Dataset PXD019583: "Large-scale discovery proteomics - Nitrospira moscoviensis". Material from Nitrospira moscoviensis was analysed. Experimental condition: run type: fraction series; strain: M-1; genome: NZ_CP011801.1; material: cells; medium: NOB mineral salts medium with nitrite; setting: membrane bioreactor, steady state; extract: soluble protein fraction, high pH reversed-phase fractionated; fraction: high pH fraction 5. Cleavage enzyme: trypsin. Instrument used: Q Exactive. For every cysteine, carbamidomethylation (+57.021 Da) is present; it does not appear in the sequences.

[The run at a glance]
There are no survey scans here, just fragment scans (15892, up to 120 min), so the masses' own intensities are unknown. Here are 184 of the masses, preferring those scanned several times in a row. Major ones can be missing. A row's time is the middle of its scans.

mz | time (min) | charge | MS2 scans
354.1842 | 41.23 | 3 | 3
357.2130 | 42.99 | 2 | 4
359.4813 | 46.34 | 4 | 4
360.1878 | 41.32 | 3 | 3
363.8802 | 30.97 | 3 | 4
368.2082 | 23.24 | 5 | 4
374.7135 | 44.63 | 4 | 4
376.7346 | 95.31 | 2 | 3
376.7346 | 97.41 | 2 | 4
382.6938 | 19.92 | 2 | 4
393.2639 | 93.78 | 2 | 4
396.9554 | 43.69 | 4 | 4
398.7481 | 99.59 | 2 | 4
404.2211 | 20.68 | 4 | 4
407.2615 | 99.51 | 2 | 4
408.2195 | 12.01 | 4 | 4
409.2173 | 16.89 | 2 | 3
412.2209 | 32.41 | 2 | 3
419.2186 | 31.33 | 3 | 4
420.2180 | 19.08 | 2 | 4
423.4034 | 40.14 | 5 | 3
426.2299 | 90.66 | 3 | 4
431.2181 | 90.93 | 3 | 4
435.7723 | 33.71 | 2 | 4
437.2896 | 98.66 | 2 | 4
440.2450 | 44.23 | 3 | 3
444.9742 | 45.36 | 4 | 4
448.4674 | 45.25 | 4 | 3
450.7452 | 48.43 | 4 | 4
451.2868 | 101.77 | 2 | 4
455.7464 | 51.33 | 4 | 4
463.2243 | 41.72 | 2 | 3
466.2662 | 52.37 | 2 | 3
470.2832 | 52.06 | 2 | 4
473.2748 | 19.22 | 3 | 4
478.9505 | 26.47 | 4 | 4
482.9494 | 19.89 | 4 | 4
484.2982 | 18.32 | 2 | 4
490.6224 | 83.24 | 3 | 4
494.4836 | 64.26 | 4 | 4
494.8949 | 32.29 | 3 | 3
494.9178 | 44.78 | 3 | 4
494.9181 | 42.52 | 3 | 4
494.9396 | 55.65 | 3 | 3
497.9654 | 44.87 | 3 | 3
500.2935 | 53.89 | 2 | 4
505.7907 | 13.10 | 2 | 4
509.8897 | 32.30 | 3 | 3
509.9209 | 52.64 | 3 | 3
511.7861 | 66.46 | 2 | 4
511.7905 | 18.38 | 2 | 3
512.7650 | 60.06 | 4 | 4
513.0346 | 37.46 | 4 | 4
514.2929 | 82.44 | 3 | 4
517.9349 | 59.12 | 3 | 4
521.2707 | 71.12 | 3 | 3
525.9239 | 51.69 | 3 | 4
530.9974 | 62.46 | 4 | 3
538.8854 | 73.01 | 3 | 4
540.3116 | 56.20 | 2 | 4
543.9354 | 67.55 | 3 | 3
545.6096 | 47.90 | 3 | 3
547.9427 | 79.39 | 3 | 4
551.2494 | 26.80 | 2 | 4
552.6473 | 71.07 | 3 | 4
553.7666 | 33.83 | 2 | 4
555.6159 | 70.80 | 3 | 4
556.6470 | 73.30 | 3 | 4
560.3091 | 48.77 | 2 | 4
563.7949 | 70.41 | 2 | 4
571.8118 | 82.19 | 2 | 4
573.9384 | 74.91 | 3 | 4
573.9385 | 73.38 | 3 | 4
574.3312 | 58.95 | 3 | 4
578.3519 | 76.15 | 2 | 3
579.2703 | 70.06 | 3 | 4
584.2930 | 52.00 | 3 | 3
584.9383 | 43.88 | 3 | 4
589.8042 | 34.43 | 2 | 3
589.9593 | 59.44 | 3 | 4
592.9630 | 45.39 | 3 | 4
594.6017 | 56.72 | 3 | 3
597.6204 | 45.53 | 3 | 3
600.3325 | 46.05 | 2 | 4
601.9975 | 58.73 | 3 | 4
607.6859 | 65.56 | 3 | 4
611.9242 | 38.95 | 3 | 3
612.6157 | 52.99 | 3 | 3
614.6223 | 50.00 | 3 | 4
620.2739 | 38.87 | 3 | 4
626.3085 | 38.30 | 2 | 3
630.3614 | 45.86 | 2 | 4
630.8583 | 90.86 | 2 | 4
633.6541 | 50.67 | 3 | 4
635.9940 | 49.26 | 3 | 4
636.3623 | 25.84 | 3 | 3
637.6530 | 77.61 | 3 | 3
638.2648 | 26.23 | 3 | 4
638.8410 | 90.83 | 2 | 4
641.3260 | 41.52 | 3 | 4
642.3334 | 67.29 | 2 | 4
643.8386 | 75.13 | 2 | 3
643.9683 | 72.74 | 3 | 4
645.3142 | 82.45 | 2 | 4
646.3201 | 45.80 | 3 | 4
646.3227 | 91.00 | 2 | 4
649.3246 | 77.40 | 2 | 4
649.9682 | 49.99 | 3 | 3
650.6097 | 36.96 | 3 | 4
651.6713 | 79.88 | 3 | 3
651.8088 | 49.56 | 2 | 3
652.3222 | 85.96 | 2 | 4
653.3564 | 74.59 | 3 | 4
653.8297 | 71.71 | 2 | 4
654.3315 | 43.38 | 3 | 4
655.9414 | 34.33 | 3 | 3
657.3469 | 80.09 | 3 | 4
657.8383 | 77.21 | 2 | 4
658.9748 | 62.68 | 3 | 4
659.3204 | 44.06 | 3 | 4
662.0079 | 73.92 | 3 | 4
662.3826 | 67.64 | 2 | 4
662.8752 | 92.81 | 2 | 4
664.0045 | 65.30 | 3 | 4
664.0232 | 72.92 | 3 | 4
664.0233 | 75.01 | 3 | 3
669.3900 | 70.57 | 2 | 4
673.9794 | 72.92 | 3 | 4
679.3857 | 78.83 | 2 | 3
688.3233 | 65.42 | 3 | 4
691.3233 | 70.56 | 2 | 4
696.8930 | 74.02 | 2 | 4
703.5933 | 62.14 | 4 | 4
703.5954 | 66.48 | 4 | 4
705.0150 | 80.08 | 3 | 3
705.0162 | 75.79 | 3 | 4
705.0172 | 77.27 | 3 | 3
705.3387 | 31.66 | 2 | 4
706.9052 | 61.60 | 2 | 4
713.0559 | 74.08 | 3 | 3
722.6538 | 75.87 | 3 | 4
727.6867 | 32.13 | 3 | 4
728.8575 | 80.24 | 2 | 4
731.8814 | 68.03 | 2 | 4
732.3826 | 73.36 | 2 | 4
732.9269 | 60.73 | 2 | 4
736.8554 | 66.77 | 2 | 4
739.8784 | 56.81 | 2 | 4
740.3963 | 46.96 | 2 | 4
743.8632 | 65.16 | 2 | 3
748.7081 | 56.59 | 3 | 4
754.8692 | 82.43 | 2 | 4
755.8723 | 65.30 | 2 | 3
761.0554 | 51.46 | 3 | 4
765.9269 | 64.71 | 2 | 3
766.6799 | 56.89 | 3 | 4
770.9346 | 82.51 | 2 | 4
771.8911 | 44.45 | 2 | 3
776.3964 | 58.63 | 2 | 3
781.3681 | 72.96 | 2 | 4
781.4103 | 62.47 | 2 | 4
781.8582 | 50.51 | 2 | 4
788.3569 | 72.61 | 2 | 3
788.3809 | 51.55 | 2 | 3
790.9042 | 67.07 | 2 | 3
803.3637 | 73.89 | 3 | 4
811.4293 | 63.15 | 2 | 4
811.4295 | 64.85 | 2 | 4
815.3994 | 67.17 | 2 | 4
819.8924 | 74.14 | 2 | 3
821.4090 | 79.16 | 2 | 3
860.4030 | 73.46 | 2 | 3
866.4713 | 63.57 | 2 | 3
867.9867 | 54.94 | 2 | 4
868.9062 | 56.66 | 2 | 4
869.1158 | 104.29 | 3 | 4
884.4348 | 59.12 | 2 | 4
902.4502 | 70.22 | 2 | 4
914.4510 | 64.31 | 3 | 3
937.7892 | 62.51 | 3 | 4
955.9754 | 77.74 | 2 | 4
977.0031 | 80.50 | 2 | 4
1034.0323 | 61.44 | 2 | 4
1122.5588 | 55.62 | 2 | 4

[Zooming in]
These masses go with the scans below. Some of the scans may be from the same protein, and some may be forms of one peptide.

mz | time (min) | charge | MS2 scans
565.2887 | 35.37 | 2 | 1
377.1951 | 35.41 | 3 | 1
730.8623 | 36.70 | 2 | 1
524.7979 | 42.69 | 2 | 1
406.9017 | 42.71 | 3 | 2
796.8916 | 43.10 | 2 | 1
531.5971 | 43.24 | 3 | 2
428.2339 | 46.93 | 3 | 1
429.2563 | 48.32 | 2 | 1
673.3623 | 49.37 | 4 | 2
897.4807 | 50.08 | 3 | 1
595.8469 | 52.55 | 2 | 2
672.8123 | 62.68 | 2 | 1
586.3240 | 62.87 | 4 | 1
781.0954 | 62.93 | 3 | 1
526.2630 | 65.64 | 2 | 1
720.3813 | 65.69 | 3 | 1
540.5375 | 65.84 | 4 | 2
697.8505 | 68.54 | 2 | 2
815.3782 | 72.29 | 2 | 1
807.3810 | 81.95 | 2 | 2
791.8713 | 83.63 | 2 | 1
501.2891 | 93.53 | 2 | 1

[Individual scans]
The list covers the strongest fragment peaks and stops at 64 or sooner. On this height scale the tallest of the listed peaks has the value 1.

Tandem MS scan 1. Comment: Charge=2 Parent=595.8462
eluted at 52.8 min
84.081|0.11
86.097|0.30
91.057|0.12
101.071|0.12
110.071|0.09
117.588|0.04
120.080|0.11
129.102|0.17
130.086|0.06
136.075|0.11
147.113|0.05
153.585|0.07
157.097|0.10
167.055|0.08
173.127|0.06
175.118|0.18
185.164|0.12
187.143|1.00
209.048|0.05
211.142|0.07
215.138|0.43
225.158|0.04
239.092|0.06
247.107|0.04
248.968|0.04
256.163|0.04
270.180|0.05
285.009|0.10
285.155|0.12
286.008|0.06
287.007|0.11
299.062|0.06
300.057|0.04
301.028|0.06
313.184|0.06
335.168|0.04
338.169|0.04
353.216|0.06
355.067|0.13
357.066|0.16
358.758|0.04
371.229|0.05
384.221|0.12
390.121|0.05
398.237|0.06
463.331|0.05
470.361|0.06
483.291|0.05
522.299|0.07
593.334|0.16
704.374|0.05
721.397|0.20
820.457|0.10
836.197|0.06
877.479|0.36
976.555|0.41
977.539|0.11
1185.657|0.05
Interpretation: TIVGVQAAYLR, 99%
Labelled peaks: 187.143: a2, 215.138: b2, 976.555: y9, 877.479: y8, 86.097: immonium L/I, 721.397: y6, 175.118: y1, 129.102: int(VG-CO), 593.334: y5, 101.071: immonium Q, 285.155: int(GVQ), 384.221: int(VGVQ), 136.075: immonium Y, 157.097: int(VG), 820.457: y7, 522.299: y4, 353.216: b4-H2O, 270.180: int(IVG), 371.229: b4, 704.374: y6-NH3, 256.163: int(VGV)

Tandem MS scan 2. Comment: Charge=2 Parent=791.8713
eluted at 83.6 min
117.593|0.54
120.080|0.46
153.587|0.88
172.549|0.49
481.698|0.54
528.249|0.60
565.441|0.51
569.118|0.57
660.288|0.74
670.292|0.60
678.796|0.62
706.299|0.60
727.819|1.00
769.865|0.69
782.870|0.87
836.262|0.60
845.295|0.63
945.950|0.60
Interpretation: unassigned

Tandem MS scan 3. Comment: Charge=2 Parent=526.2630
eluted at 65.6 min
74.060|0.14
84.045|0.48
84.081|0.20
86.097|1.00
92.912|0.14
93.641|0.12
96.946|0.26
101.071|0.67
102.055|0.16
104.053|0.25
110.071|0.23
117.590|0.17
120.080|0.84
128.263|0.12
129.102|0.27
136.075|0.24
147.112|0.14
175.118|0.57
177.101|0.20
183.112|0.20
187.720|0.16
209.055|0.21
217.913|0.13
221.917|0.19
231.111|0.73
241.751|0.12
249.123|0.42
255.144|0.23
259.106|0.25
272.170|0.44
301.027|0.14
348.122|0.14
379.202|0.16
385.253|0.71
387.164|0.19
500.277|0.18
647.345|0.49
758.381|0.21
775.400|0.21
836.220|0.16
Interpretation: EFQFDLPR, 99%
Labelled peaks: 86.097: immonium L/I, 120.080: immonium F, 385.253: y3, 101.071: immonium Q, 175.118: y1, 647.345: y5, 84.045: immonium E-H2O, 272.170: y2, 249.123: a2, 259.106: b2-H2O, 255.144: y2-NH3, 758.381: y6-NH3, 775.400: y6, 387.164: b3-H2O, 500.277: y4, 379.202: y6-H2O^2, 102.055: a1

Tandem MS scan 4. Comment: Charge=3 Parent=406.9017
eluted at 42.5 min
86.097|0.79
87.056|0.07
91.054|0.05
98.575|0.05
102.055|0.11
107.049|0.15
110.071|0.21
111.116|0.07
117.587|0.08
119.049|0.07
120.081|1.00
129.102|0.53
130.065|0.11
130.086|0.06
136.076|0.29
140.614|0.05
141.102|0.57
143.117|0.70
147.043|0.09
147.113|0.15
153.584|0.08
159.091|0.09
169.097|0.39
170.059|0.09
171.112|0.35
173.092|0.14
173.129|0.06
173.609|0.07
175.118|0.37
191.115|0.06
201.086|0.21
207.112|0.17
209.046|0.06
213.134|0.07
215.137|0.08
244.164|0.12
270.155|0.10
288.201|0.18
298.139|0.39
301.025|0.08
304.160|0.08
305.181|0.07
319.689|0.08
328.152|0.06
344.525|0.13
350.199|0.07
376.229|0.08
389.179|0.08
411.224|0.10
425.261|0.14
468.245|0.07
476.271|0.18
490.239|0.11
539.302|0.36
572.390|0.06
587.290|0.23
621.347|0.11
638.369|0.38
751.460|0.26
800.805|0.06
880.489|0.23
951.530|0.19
Interpretation: VAPAEIVNHLR, 99%
Labelled peaks: 86.097: immonium L/I, 143.117: a2, 141.102: int(AP-CO), 298.139: int(PAE), 169.097: int(AP), 638.369: y5, 175.118: y1, 539.302: y4, 171.112: b2, 751.460: y6, 880.489: y7, 201.086: int(AE), 110.071: immonium H, 951.530: y8, 288.201: y2, 476.271: y8^2, 173.092: int(AE-CO), 425.261: y3, 621.347: y5-NH3, 102.055: immonium E, 270.155: y4^2, 411.224: int(PAEI), 319.689: y5^2, 376.229: y6^2, 350.199: y9^3, 213.134: y3^2, 468.245: b5, 87.056: immonium N

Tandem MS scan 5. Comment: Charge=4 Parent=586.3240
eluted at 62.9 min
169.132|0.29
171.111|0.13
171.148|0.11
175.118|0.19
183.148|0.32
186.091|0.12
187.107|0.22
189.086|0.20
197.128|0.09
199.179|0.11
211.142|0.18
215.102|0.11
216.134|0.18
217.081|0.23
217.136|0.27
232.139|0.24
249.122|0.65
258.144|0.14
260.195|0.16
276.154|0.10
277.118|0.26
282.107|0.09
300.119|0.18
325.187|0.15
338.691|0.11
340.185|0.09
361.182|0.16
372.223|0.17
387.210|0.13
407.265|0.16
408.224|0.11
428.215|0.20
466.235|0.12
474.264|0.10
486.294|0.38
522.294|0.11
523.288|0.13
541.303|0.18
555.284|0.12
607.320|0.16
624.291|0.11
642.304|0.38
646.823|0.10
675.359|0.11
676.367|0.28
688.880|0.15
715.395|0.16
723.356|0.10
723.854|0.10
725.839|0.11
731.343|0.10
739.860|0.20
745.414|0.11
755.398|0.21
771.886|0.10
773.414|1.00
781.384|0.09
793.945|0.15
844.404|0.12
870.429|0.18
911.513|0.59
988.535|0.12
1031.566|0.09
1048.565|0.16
Interpretation: DVKPDSIPLNTLHPVAGTPLEK with an M+1 precursor, 99%
Labelled peaks: 911.513: y9, 486.294: y4, 642.304: b6, 187.107: a2, 755.398: b7, 428.215: int(KPDS), 300.119: int(PDS), 1048.565: y10, 715.395: y7, 688.880: y13^2, 325.187: b3-H2O, 793.945: y15^2, 258.144: y2-H2O, 523.288: int(PVAGTP), 555.284: b5, 624.291: b6-H2O, 215.102: b2, 745.414: y14^2, 276.154: y2, 474.264: b9-H2O^2, 340.185: int(PLE), 282.107: int(PDS-H2O), 1031.566: y10-NH3

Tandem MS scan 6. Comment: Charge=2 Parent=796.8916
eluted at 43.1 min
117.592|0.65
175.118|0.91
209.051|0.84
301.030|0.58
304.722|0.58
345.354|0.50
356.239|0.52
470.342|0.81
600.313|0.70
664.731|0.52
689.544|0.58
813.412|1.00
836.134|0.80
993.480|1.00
Interpretation: LGGRTDAAAPFEMTR, 60% / another sequence or form, 40%
Labelled peaks: 813.412: b9, 993.480: y9, 175.118: y1, 600.313: b6

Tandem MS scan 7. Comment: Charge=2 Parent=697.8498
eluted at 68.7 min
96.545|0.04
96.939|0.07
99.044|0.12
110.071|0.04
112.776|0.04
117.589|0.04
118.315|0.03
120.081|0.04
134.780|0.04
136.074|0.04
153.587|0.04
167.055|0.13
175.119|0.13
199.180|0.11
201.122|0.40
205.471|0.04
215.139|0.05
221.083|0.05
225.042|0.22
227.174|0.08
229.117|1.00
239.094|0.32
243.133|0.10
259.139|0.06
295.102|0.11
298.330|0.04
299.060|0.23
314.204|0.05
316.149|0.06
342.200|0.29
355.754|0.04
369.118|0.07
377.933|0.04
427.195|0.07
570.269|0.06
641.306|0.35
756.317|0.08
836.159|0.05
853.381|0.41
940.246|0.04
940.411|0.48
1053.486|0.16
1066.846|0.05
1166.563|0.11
Interpretation: VELLSPDAYMTR, 99%
Labelled peaks: 229.117: b2, 940.411: y8, 853.381: y7, 201.122: a2, 641.306: y5, 342.200: b3, 1053.486: y9, 175.119: y1, 1166.563: y10, 199.180: int(LL-CO), 243.133: int(EL), 227.174: int(LL), 427.195: y7^2, 570.269: y4, 259.139: y2-NH3, 215.139: int(EL-CO), 314.204: a3, 136.074: immonium Y

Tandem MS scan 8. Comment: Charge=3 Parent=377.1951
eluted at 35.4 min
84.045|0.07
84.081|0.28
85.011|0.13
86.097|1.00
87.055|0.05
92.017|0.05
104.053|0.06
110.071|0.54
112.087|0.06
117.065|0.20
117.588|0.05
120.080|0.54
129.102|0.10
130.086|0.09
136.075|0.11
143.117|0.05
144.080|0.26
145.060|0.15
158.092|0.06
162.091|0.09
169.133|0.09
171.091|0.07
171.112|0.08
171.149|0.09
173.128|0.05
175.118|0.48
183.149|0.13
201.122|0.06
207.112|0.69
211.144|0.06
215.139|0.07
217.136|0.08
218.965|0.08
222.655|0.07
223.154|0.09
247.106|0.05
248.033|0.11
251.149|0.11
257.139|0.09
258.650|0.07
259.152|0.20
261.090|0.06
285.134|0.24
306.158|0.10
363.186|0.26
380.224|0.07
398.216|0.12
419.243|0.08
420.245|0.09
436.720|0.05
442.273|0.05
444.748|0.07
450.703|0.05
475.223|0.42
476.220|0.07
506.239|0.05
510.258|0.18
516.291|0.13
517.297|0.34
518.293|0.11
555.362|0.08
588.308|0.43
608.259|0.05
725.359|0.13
Interpretation: SGLFHLGGGER, 99%
Labelled peaks: 86.097: immonium L/I, 120.080: immonium F, 110.071: immonium H, 175.118: y1, 588.308: y6, 475.223: y5, 363.186: y7^2, 285.134: int(FH), 117.065: a2, 145.060: b2, 725.359: y7, 398.216: int(LFH), 251.149: int(HL), 223.154: int(HL-CO), 257.139: int(FH-CO), 171.112: int(GL), 84.045: immonium E-H2O, 112.087: immonium R-NH3, 158.092: y1-NH3, 436.720: y8^2, 143.117: int(GL-CO)

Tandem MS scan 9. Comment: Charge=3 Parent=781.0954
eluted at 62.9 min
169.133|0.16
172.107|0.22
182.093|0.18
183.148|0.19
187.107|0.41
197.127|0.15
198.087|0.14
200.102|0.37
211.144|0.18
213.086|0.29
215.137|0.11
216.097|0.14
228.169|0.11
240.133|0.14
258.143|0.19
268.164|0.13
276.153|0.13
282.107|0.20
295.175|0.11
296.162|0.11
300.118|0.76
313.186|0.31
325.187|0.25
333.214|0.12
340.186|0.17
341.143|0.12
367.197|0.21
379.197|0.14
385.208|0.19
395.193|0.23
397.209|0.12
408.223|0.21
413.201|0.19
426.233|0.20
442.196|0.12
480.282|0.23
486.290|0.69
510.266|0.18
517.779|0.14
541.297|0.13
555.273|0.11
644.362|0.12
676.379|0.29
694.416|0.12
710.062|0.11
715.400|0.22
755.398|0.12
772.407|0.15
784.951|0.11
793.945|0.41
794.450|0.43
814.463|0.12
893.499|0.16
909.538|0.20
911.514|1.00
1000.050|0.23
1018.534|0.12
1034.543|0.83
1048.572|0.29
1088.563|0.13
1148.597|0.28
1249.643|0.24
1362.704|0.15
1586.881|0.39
Interpretation: DVKPDSIPLNTLHPVAGTPLEK, 90%
Labelled peaks: 911.514: y9, 300.118: int(PDS), 486.290: y4, 794.450: y15^2 13C, 793.945: y15^2, 187.107: a2, 1586.881: y15, 676.379: int(PLNTLH), 1048.572: y10, 325.187: b3-H2O, 1000.050: y19^2, 715.400: y7, 426.233: int(PLNT), 282.107: int(PDS-H2O), 258.143: y2-H2O, 413.201: int(PDSI), 340.186: int(PLE), 893.499: y9-H2O, 268.164: int(PVA), 276.153: y2, 814.463: y8, 755.398: b7, 644.362: y6, 555.273: b5
Probable second peptide in the scan: QAITNPENTIFSVK/2 at m/z 781.41, with 200.102: b2, 313.186: b3, 333.214: y3, 480.282: y4, 1034.543: y9, 1249.643: y11

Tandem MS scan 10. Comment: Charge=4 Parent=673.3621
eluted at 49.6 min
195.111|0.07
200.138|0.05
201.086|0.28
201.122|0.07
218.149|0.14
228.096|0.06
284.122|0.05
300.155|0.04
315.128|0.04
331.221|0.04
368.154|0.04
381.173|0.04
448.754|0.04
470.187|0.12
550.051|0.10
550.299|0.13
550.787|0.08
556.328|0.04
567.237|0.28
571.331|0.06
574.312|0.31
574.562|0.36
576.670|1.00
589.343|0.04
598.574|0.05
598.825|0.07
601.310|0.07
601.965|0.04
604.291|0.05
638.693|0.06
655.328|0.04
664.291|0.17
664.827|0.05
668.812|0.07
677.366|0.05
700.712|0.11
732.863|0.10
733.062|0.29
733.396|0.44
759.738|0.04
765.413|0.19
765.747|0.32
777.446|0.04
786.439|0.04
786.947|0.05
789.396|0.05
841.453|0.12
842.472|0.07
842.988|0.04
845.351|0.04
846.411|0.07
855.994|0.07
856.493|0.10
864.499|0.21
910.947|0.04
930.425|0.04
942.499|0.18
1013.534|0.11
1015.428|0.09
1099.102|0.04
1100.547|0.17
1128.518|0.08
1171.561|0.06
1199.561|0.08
Interpretation: AEVPPPADADPSPLRPLAPAATPQRR, 90%
Labelled peaks: 576.670: y16^3, 733.396: y21^3 13C, 765.747: y22^3 13C, 733.062: y21^3, 567.237: int(PPADAD), 201.086: b2, 864.499: y16^2, 765.413: y22^3, 470.187: int(PADAD), 700.712: y20^3, 856.493: y16-NH3^2 13C, 855.994: y16-NH3^2, 598.825: y23^4 13C, 638.693: y18^3, 598.574: y23^4, 284.122: int(PAD), 381.173: int(PPAD), 556.328: y4, 1099.102: y21^2, 300.155: b3, 589.343: y11^2, 448.754: y8^2, 331.221: y2

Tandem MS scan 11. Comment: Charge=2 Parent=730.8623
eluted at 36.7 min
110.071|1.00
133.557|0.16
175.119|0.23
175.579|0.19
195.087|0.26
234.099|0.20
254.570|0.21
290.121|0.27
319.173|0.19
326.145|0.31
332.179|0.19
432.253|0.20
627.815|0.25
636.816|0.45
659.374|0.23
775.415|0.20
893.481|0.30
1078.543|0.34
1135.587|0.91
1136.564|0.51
Interpretation: STHGGQSFGGLISGR, 99%
Labelled peaks: 110.071: immonium H, 1135.587: y12, 636.816: y13^2, 1078.543: y11, 326.145: b3, 893.481: y9, 195.087: int(HG), 627.815: y13-H2O^2, 175.119: y1, 659.374: y7, 432.253: y4, 319.173: y3

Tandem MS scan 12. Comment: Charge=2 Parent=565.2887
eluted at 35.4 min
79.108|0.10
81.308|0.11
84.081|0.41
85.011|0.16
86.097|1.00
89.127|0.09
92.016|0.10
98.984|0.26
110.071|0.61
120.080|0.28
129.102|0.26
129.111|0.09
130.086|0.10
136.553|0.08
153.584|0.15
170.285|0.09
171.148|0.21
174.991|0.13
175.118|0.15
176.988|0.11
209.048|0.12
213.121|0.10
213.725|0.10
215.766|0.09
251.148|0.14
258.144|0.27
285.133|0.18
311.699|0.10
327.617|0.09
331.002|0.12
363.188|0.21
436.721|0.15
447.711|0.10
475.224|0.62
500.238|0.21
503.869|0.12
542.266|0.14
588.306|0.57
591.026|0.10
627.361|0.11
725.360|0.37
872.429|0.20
Same neutral mass as scan 8, in a different charge state and at about the same time. Recurring here: that scan's y1, y5, y6, y7, y7^2 and y8^2.
Interpretation: SGLFHLGGGER, 99%
Labelled peaks: 86.097: immonium L/I, 475.224: y5, 110.071: immonium H, 588.306: y6, 725.360: y7, 120.080: immonium F, 258.144: b3, 363.188: y7^2, 872.429: y8, 285.133: int(FH), 436.721: y8^2, 175.118: y1, 542.266: b5, 251.148: int(HL)

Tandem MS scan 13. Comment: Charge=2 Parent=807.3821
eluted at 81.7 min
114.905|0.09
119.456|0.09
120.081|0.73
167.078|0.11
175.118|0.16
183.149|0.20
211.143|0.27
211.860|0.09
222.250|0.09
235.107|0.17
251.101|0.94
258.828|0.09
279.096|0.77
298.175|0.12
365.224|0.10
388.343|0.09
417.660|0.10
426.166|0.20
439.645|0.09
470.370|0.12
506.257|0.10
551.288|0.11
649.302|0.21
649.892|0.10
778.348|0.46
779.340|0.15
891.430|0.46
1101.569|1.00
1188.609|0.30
Interpretation: DYFSPLIETQMNR, 99%
Labelled peaks: 1101.569: y9, 251.101: a2, 279.096: b2, 120.081: immonium F, 778.348: y6, 891.430: y7, 1188.609: y10, 211.143: int(PL), 649.302: y5, 426.166: b3, 183.149: int(PL-CO), 235.107: int(FS), 175.118: y1, 298.175: int(SPL), 551.288: y9^2

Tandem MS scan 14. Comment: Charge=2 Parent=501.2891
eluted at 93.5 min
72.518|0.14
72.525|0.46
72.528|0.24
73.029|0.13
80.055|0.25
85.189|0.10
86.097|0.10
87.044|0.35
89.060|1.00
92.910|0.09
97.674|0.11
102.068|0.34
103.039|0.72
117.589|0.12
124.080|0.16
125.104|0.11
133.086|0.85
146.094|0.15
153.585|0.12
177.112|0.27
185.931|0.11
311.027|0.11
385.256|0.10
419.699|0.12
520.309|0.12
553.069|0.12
Interpretation: no peptide assigned

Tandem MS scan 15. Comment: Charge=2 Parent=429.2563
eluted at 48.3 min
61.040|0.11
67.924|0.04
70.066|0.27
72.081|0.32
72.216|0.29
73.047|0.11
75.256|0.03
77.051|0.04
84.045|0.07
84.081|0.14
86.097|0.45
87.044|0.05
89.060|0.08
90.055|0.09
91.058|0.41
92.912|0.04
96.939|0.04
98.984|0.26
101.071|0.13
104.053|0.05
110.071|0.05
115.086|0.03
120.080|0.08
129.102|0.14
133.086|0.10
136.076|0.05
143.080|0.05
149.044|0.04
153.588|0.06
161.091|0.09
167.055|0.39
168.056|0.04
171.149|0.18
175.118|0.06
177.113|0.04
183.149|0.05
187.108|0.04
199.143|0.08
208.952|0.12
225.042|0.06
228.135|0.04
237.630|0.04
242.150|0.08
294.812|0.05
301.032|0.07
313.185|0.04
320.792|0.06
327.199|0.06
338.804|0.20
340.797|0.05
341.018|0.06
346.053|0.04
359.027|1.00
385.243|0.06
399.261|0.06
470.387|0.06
Interpretation: VVSVLQAAA, 95%
Labelled peaks: 86.097: immonium L/I, 72.081: immonium V, 171.149: a2, 101.071: immonium Q, 90.055: y1, 161.091: y2, 199.143: b2, 84.045: immonium Q-NH3, 385.243: b4, 143.080: y2-H2O

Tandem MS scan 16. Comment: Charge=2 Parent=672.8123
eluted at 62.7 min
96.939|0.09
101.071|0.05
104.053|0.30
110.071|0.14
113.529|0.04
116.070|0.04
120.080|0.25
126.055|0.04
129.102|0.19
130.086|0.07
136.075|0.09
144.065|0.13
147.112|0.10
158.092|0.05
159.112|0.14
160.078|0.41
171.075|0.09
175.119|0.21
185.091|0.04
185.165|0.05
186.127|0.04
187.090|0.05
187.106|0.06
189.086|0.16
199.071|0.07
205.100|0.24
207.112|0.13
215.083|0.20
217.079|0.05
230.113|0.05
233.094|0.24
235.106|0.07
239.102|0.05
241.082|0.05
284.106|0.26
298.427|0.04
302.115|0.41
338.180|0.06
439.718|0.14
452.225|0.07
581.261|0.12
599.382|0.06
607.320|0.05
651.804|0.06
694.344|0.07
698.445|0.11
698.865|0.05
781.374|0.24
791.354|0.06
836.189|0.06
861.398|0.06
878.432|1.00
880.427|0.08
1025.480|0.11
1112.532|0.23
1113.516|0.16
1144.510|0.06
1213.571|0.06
Interpretation: MTSFPSLENYR, 99%
Labelled peaks: 878.432: y7, 302.115: b3-H2O, 104.053: immonium M, 120.080: immonium F, 205.100: a2, 233.094: b2, 781.374: y6, 1112.532: y9, 175.119: y1, 215.083: b2-H2O, 189.086: int(TS), 439.718: y7^2, 207.112: int(SF-CO), 581.261: y4, 1025.480: y8, 171.075: int(TS-H2O), 136.075: immonium Y, 452.225: y3, 694.344: y5, 235.106: int(SF), 861.398: y7-NH3, 338.180: y2, 1213.571: y10, 158.092: y1-NH3, 185.091: int(PS)

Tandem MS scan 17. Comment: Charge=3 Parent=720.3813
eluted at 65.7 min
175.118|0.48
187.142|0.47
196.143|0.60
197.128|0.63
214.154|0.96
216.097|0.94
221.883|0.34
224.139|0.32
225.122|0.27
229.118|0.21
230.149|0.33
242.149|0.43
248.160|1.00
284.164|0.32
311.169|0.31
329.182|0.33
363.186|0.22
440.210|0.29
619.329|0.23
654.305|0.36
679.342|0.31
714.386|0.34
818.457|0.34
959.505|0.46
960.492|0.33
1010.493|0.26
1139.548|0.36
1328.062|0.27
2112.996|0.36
Interpretation: QLSQILTHVEKLDQYDTK, 90%
Labelled peaks: 248.160: y2, 214.154: a2, 216.097: int(SQ), 959.505: y16^2, 242.149: b2, 1139.548: y9, 654.305: y5, 714.386: prec-H2O^3, 329.182: b3, 230.149: y2-H2O, 224.139: b2-H2O, 311.169: b3-H2O, 679.342: y11-H2O^2, 440.210: b4-NH3, 225.122: b2-NH3, 363.186: y3, 229.118: int(VE)

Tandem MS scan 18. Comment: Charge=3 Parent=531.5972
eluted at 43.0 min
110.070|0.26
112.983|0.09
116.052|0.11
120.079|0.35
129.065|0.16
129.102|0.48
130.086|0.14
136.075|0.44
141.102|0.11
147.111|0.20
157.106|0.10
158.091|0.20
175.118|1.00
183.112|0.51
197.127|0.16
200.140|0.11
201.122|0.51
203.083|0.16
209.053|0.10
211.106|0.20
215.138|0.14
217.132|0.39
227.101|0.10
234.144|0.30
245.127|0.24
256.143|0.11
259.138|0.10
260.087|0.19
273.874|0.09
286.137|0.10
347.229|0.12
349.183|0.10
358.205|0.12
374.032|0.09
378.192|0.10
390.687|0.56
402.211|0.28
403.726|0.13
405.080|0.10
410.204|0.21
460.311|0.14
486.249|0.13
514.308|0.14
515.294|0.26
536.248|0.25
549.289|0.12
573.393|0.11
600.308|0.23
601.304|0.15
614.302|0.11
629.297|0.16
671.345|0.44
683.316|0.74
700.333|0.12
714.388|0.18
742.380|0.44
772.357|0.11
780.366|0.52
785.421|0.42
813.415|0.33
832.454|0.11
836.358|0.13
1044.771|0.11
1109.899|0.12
Interpretation: LGGRTDAAAPFEMTR, 99%
Labelled peaks: 175.118: y1, 683.316: y5, 390.687: y6^2, 780.366: y6, 671.345: b7, 742.380: b8, 785.421: a9, 120.079: immonium F, 813.415: b9, 536.248: y4, 600.308: b6, 158.091: y1-NH3, 714.388: a8, 200.140: a3, 259.138: y2-NH3, 157.106: y1-H2O

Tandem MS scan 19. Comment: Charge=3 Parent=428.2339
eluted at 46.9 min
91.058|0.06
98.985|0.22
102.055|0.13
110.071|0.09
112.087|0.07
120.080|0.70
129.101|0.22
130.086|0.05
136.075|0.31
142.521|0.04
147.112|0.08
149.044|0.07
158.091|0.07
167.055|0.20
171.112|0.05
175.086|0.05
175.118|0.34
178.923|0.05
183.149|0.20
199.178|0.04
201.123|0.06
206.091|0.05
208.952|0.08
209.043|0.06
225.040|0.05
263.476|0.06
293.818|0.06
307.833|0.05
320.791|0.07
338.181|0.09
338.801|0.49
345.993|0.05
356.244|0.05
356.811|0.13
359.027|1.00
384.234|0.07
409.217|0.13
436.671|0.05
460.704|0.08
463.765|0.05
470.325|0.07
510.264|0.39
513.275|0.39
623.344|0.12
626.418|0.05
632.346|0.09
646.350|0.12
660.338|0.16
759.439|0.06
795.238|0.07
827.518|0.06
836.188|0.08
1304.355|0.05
Interpretation: RVGAEFLTAYR, 99%
Labelled peaks: 120.080: b2-NH3^2, 510.264: y4, 513.275: b5, 175.118: y1, 136.075: immonium Y, 660.338: b6, 409.217: y3, 102.055: immonium E, 623.344: y5, 338.181: y2, 632.346: a6, 158.091: y1-NH3, 384.234: b4, 112.087: immonium R-NH3

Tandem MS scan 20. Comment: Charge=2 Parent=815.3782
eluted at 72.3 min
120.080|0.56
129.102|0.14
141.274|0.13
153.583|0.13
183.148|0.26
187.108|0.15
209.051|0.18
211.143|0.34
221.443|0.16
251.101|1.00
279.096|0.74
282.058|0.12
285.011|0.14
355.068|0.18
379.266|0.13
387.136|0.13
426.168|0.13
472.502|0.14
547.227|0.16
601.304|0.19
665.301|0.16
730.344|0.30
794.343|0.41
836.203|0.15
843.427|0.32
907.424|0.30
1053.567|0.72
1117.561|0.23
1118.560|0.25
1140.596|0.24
Against scan 13, the neutral mass is about 15.99 Da heavier. The peaks in common include that scan's b2 and b3. Moved by the same mass: scan 13's y5 to 665.301, y6 to 794.343, y7 to 907.424, y9 to 1117.561.
Interpretation: DYFSPLIETQM[Oxidation]NR, 99%
Labelled peaks: 251.101: a2, 279.096: b2, 1053.567: y9-CH4SO, 120.080: immonium F, 794.343: y6, 211.143: int(PL), 843.427: y7-CH4SO, 907.424: y7, 730.344: y6-CH4SO, 183.148: int(PL-CO), 1118.560: y9 13C, 1140.596: y10-CH4SO, 1117.561: y9, 601.304: y5-CH4SO, 665.301: y5, 547.227: y4-NH3, 426.168: b3

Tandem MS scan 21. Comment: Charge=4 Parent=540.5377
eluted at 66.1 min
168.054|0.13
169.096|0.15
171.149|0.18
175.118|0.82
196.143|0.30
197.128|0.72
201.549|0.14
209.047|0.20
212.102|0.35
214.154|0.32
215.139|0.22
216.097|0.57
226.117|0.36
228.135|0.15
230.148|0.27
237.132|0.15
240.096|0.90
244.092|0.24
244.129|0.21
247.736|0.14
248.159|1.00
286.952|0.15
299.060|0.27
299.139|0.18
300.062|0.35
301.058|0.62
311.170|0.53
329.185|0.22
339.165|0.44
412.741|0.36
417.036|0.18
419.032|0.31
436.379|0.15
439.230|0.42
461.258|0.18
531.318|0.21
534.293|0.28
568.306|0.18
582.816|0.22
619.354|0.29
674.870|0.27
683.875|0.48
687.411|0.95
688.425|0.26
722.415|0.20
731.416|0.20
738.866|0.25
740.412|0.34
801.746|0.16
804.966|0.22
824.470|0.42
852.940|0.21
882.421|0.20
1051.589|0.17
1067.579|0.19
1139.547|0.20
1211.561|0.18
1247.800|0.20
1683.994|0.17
The same neutral mass as scan 17, in a different charge state and at about the same time. Recurring here: that scan's b3, y2 and y9.
Interpretation: QLSQILTHVEKLDQYDTK, 90%
Labelled peaks: 248.159: y2, 311.170: b3-H2O, 439.230: b4-H2O, 214.154: a2, 230.148: y2-H2O, 738.866: y12^2, 329.185: b3, 882.421: y7, 1139.547: y9, 568.306: y14^3, 461.258: b8^2

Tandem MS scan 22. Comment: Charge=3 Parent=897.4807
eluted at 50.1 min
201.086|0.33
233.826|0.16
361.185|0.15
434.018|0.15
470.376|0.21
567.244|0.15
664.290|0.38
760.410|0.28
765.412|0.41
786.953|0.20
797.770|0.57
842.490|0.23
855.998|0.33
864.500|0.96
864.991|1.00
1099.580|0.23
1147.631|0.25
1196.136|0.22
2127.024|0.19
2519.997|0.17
Interpretation: AEVPPPADADPSPLRPLAPAATPQRR, 60% / another sequence or form, 40%
Labelled peaks: 864.500: y16^2, 797.770: y23^3, 855.998: y16-NH3^2, 201.086: b2, 1147.631: y22^2, 1196.136: y23^2, 567.244: int(PPADAD)

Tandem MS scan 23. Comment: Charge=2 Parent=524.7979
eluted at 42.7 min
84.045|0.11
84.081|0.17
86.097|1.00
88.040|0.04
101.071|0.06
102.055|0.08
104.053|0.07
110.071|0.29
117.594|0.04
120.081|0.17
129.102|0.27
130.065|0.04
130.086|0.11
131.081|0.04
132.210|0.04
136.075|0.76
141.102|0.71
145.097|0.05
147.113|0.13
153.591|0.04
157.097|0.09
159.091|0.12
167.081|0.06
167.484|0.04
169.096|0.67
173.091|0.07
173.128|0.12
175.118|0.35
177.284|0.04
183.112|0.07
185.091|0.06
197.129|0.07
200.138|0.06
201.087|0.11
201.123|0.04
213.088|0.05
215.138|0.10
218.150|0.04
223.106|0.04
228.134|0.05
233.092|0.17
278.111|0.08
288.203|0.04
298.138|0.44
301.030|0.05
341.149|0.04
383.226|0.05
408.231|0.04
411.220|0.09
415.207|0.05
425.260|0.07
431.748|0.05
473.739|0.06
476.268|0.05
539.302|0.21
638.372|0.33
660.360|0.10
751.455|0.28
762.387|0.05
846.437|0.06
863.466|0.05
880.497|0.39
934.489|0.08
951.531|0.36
Against scan 4, the neutral mass is about 170.10 Da lighter. The peaks in common include scan 4's y2, y3, y4, y5, y6, y7, y8 and y8^2. Moved by the same mass: scan 4's b5 to 298.138 (b3 here).
Interpretation: PAEIVNHLR, 99%
Labelled peaks: 86.097: immonium L/I, 141.102: a2, 169.096: b2, 298.138: b3, 880.497: y7, 951.531: y8, 175.118: y1, 638.372: y5, 110.071: immonium H, 751.455: y6, 539.302: y4, 201.087: int(AE), 84.045: immonium E-H2O, 411.220: b4, 102.055: immonium E, 425.260: y3, 173.091: int(AE-CO), 431.748: y7-H2O^2, 863.466: y7-NH3, 383.226: a4, 476.268: y8^2, 288.203: y2, 408.231: y3-NH3

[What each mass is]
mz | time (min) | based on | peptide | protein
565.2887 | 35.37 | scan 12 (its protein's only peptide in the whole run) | SGLFHLGGGER | dTDP-4-dehydrorhamnose reductase (A0A0K2GJS6) (rests on one peptide)
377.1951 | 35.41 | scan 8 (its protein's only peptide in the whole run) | SGLFHLGGGER | dTDP-4-dehydrorhamnose reductase (A0A0K2GJS6) (rests on one peptide)
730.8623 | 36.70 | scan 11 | STHGGQSFGGLISGR | nuoG
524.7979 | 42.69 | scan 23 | PAEIVNHLR | proS
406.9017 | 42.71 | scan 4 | VAPAEIVNHLR | proS
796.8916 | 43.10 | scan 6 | LGGRTDAAAPFEMTR (uncertain) | Light-independent protochlorophyllide reductase subunit B-like C-terminal domain-containing protein (A0A0K2G743), if the peptide is right
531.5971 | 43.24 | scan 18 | LGGRTDAAAPFEMTR | Light-independent protochlorophyllide reductase subunit B-like C-terminal domain-containing protein (A0A0K2G743)
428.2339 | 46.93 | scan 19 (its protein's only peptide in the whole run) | RVGAEFLTAYR | Maltokinase (A0A0K2GH40) (rests on one peptide)
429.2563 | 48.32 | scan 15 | VVSVLQAAA | rsmG
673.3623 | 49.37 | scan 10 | AEVPPPADADPSPLRPLAPAATPQRR | proS
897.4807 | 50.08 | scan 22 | AEVPPPADADPSPLRPLAPAATPQRR (uncertain) | proS, if the peptide is right
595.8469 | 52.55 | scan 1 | TIVGVQAAYLR | nudF
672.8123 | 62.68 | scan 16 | MTSFPSLENYR | Radical SAM (Modular protein) (A0A0K2G7C9)
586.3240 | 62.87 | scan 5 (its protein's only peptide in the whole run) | DVKPDSIPLNTLHPVAGTPLEK with an M+1 precursor | bioB (rests on one peptide)
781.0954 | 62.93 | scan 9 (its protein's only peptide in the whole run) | DVKPDSIPLNTLHPVAGTPLEK | bioB (rests on one peptide)
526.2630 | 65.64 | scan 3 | EFQFDLPR | rsmG
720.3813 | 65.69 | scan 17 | QLSQILTHVEKLDQYDTK | gatC
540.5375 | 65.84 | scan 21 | QLSQILTHVEKLDQYDTK | gatC
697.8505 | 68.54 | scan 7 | VELLSPDAYMTR | Radical SAM (Modular protein) (A0A0K2G7C9)
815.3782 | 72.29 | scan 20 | DYFSPLIETQM[Oxidation]NR | nuoG
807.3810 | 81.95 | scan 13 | DYFSPLIETQMNR | nuoG
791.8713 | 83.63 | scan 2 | no label | -
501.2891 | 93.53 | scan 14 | no label | -

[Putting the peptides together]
- Scans 3 and 15: 2 peptides of Ribosomal RNA small subunit methyltransferase G (rsmG, A0A0K2G6Z8). These scans cover residues 192-199 and 205-213 of its 213 residues.
- Scans 4, 10 and 23: 3 peptides of Proline--tRNA ligase (proS, A0A0K2GAC6). These scans cover residues 236-261 and 550-560 of its 567 residues. Scan 22 may belong here too.
- Scans 7 and 16: 2 peptides of Radical SAM (Modular protein) (NITMOv2_0404, A0A0K2G7C9). These scans cover residues 158-168 and 172-183 of its 637 residues.
- Scans 11, 13 and 20: 2 peptides of NADH-quinone oxidoreductase (nuoG, A0A0K2G7Z6). These scans cover residues 138-150 and 310-324 of its 887 residues.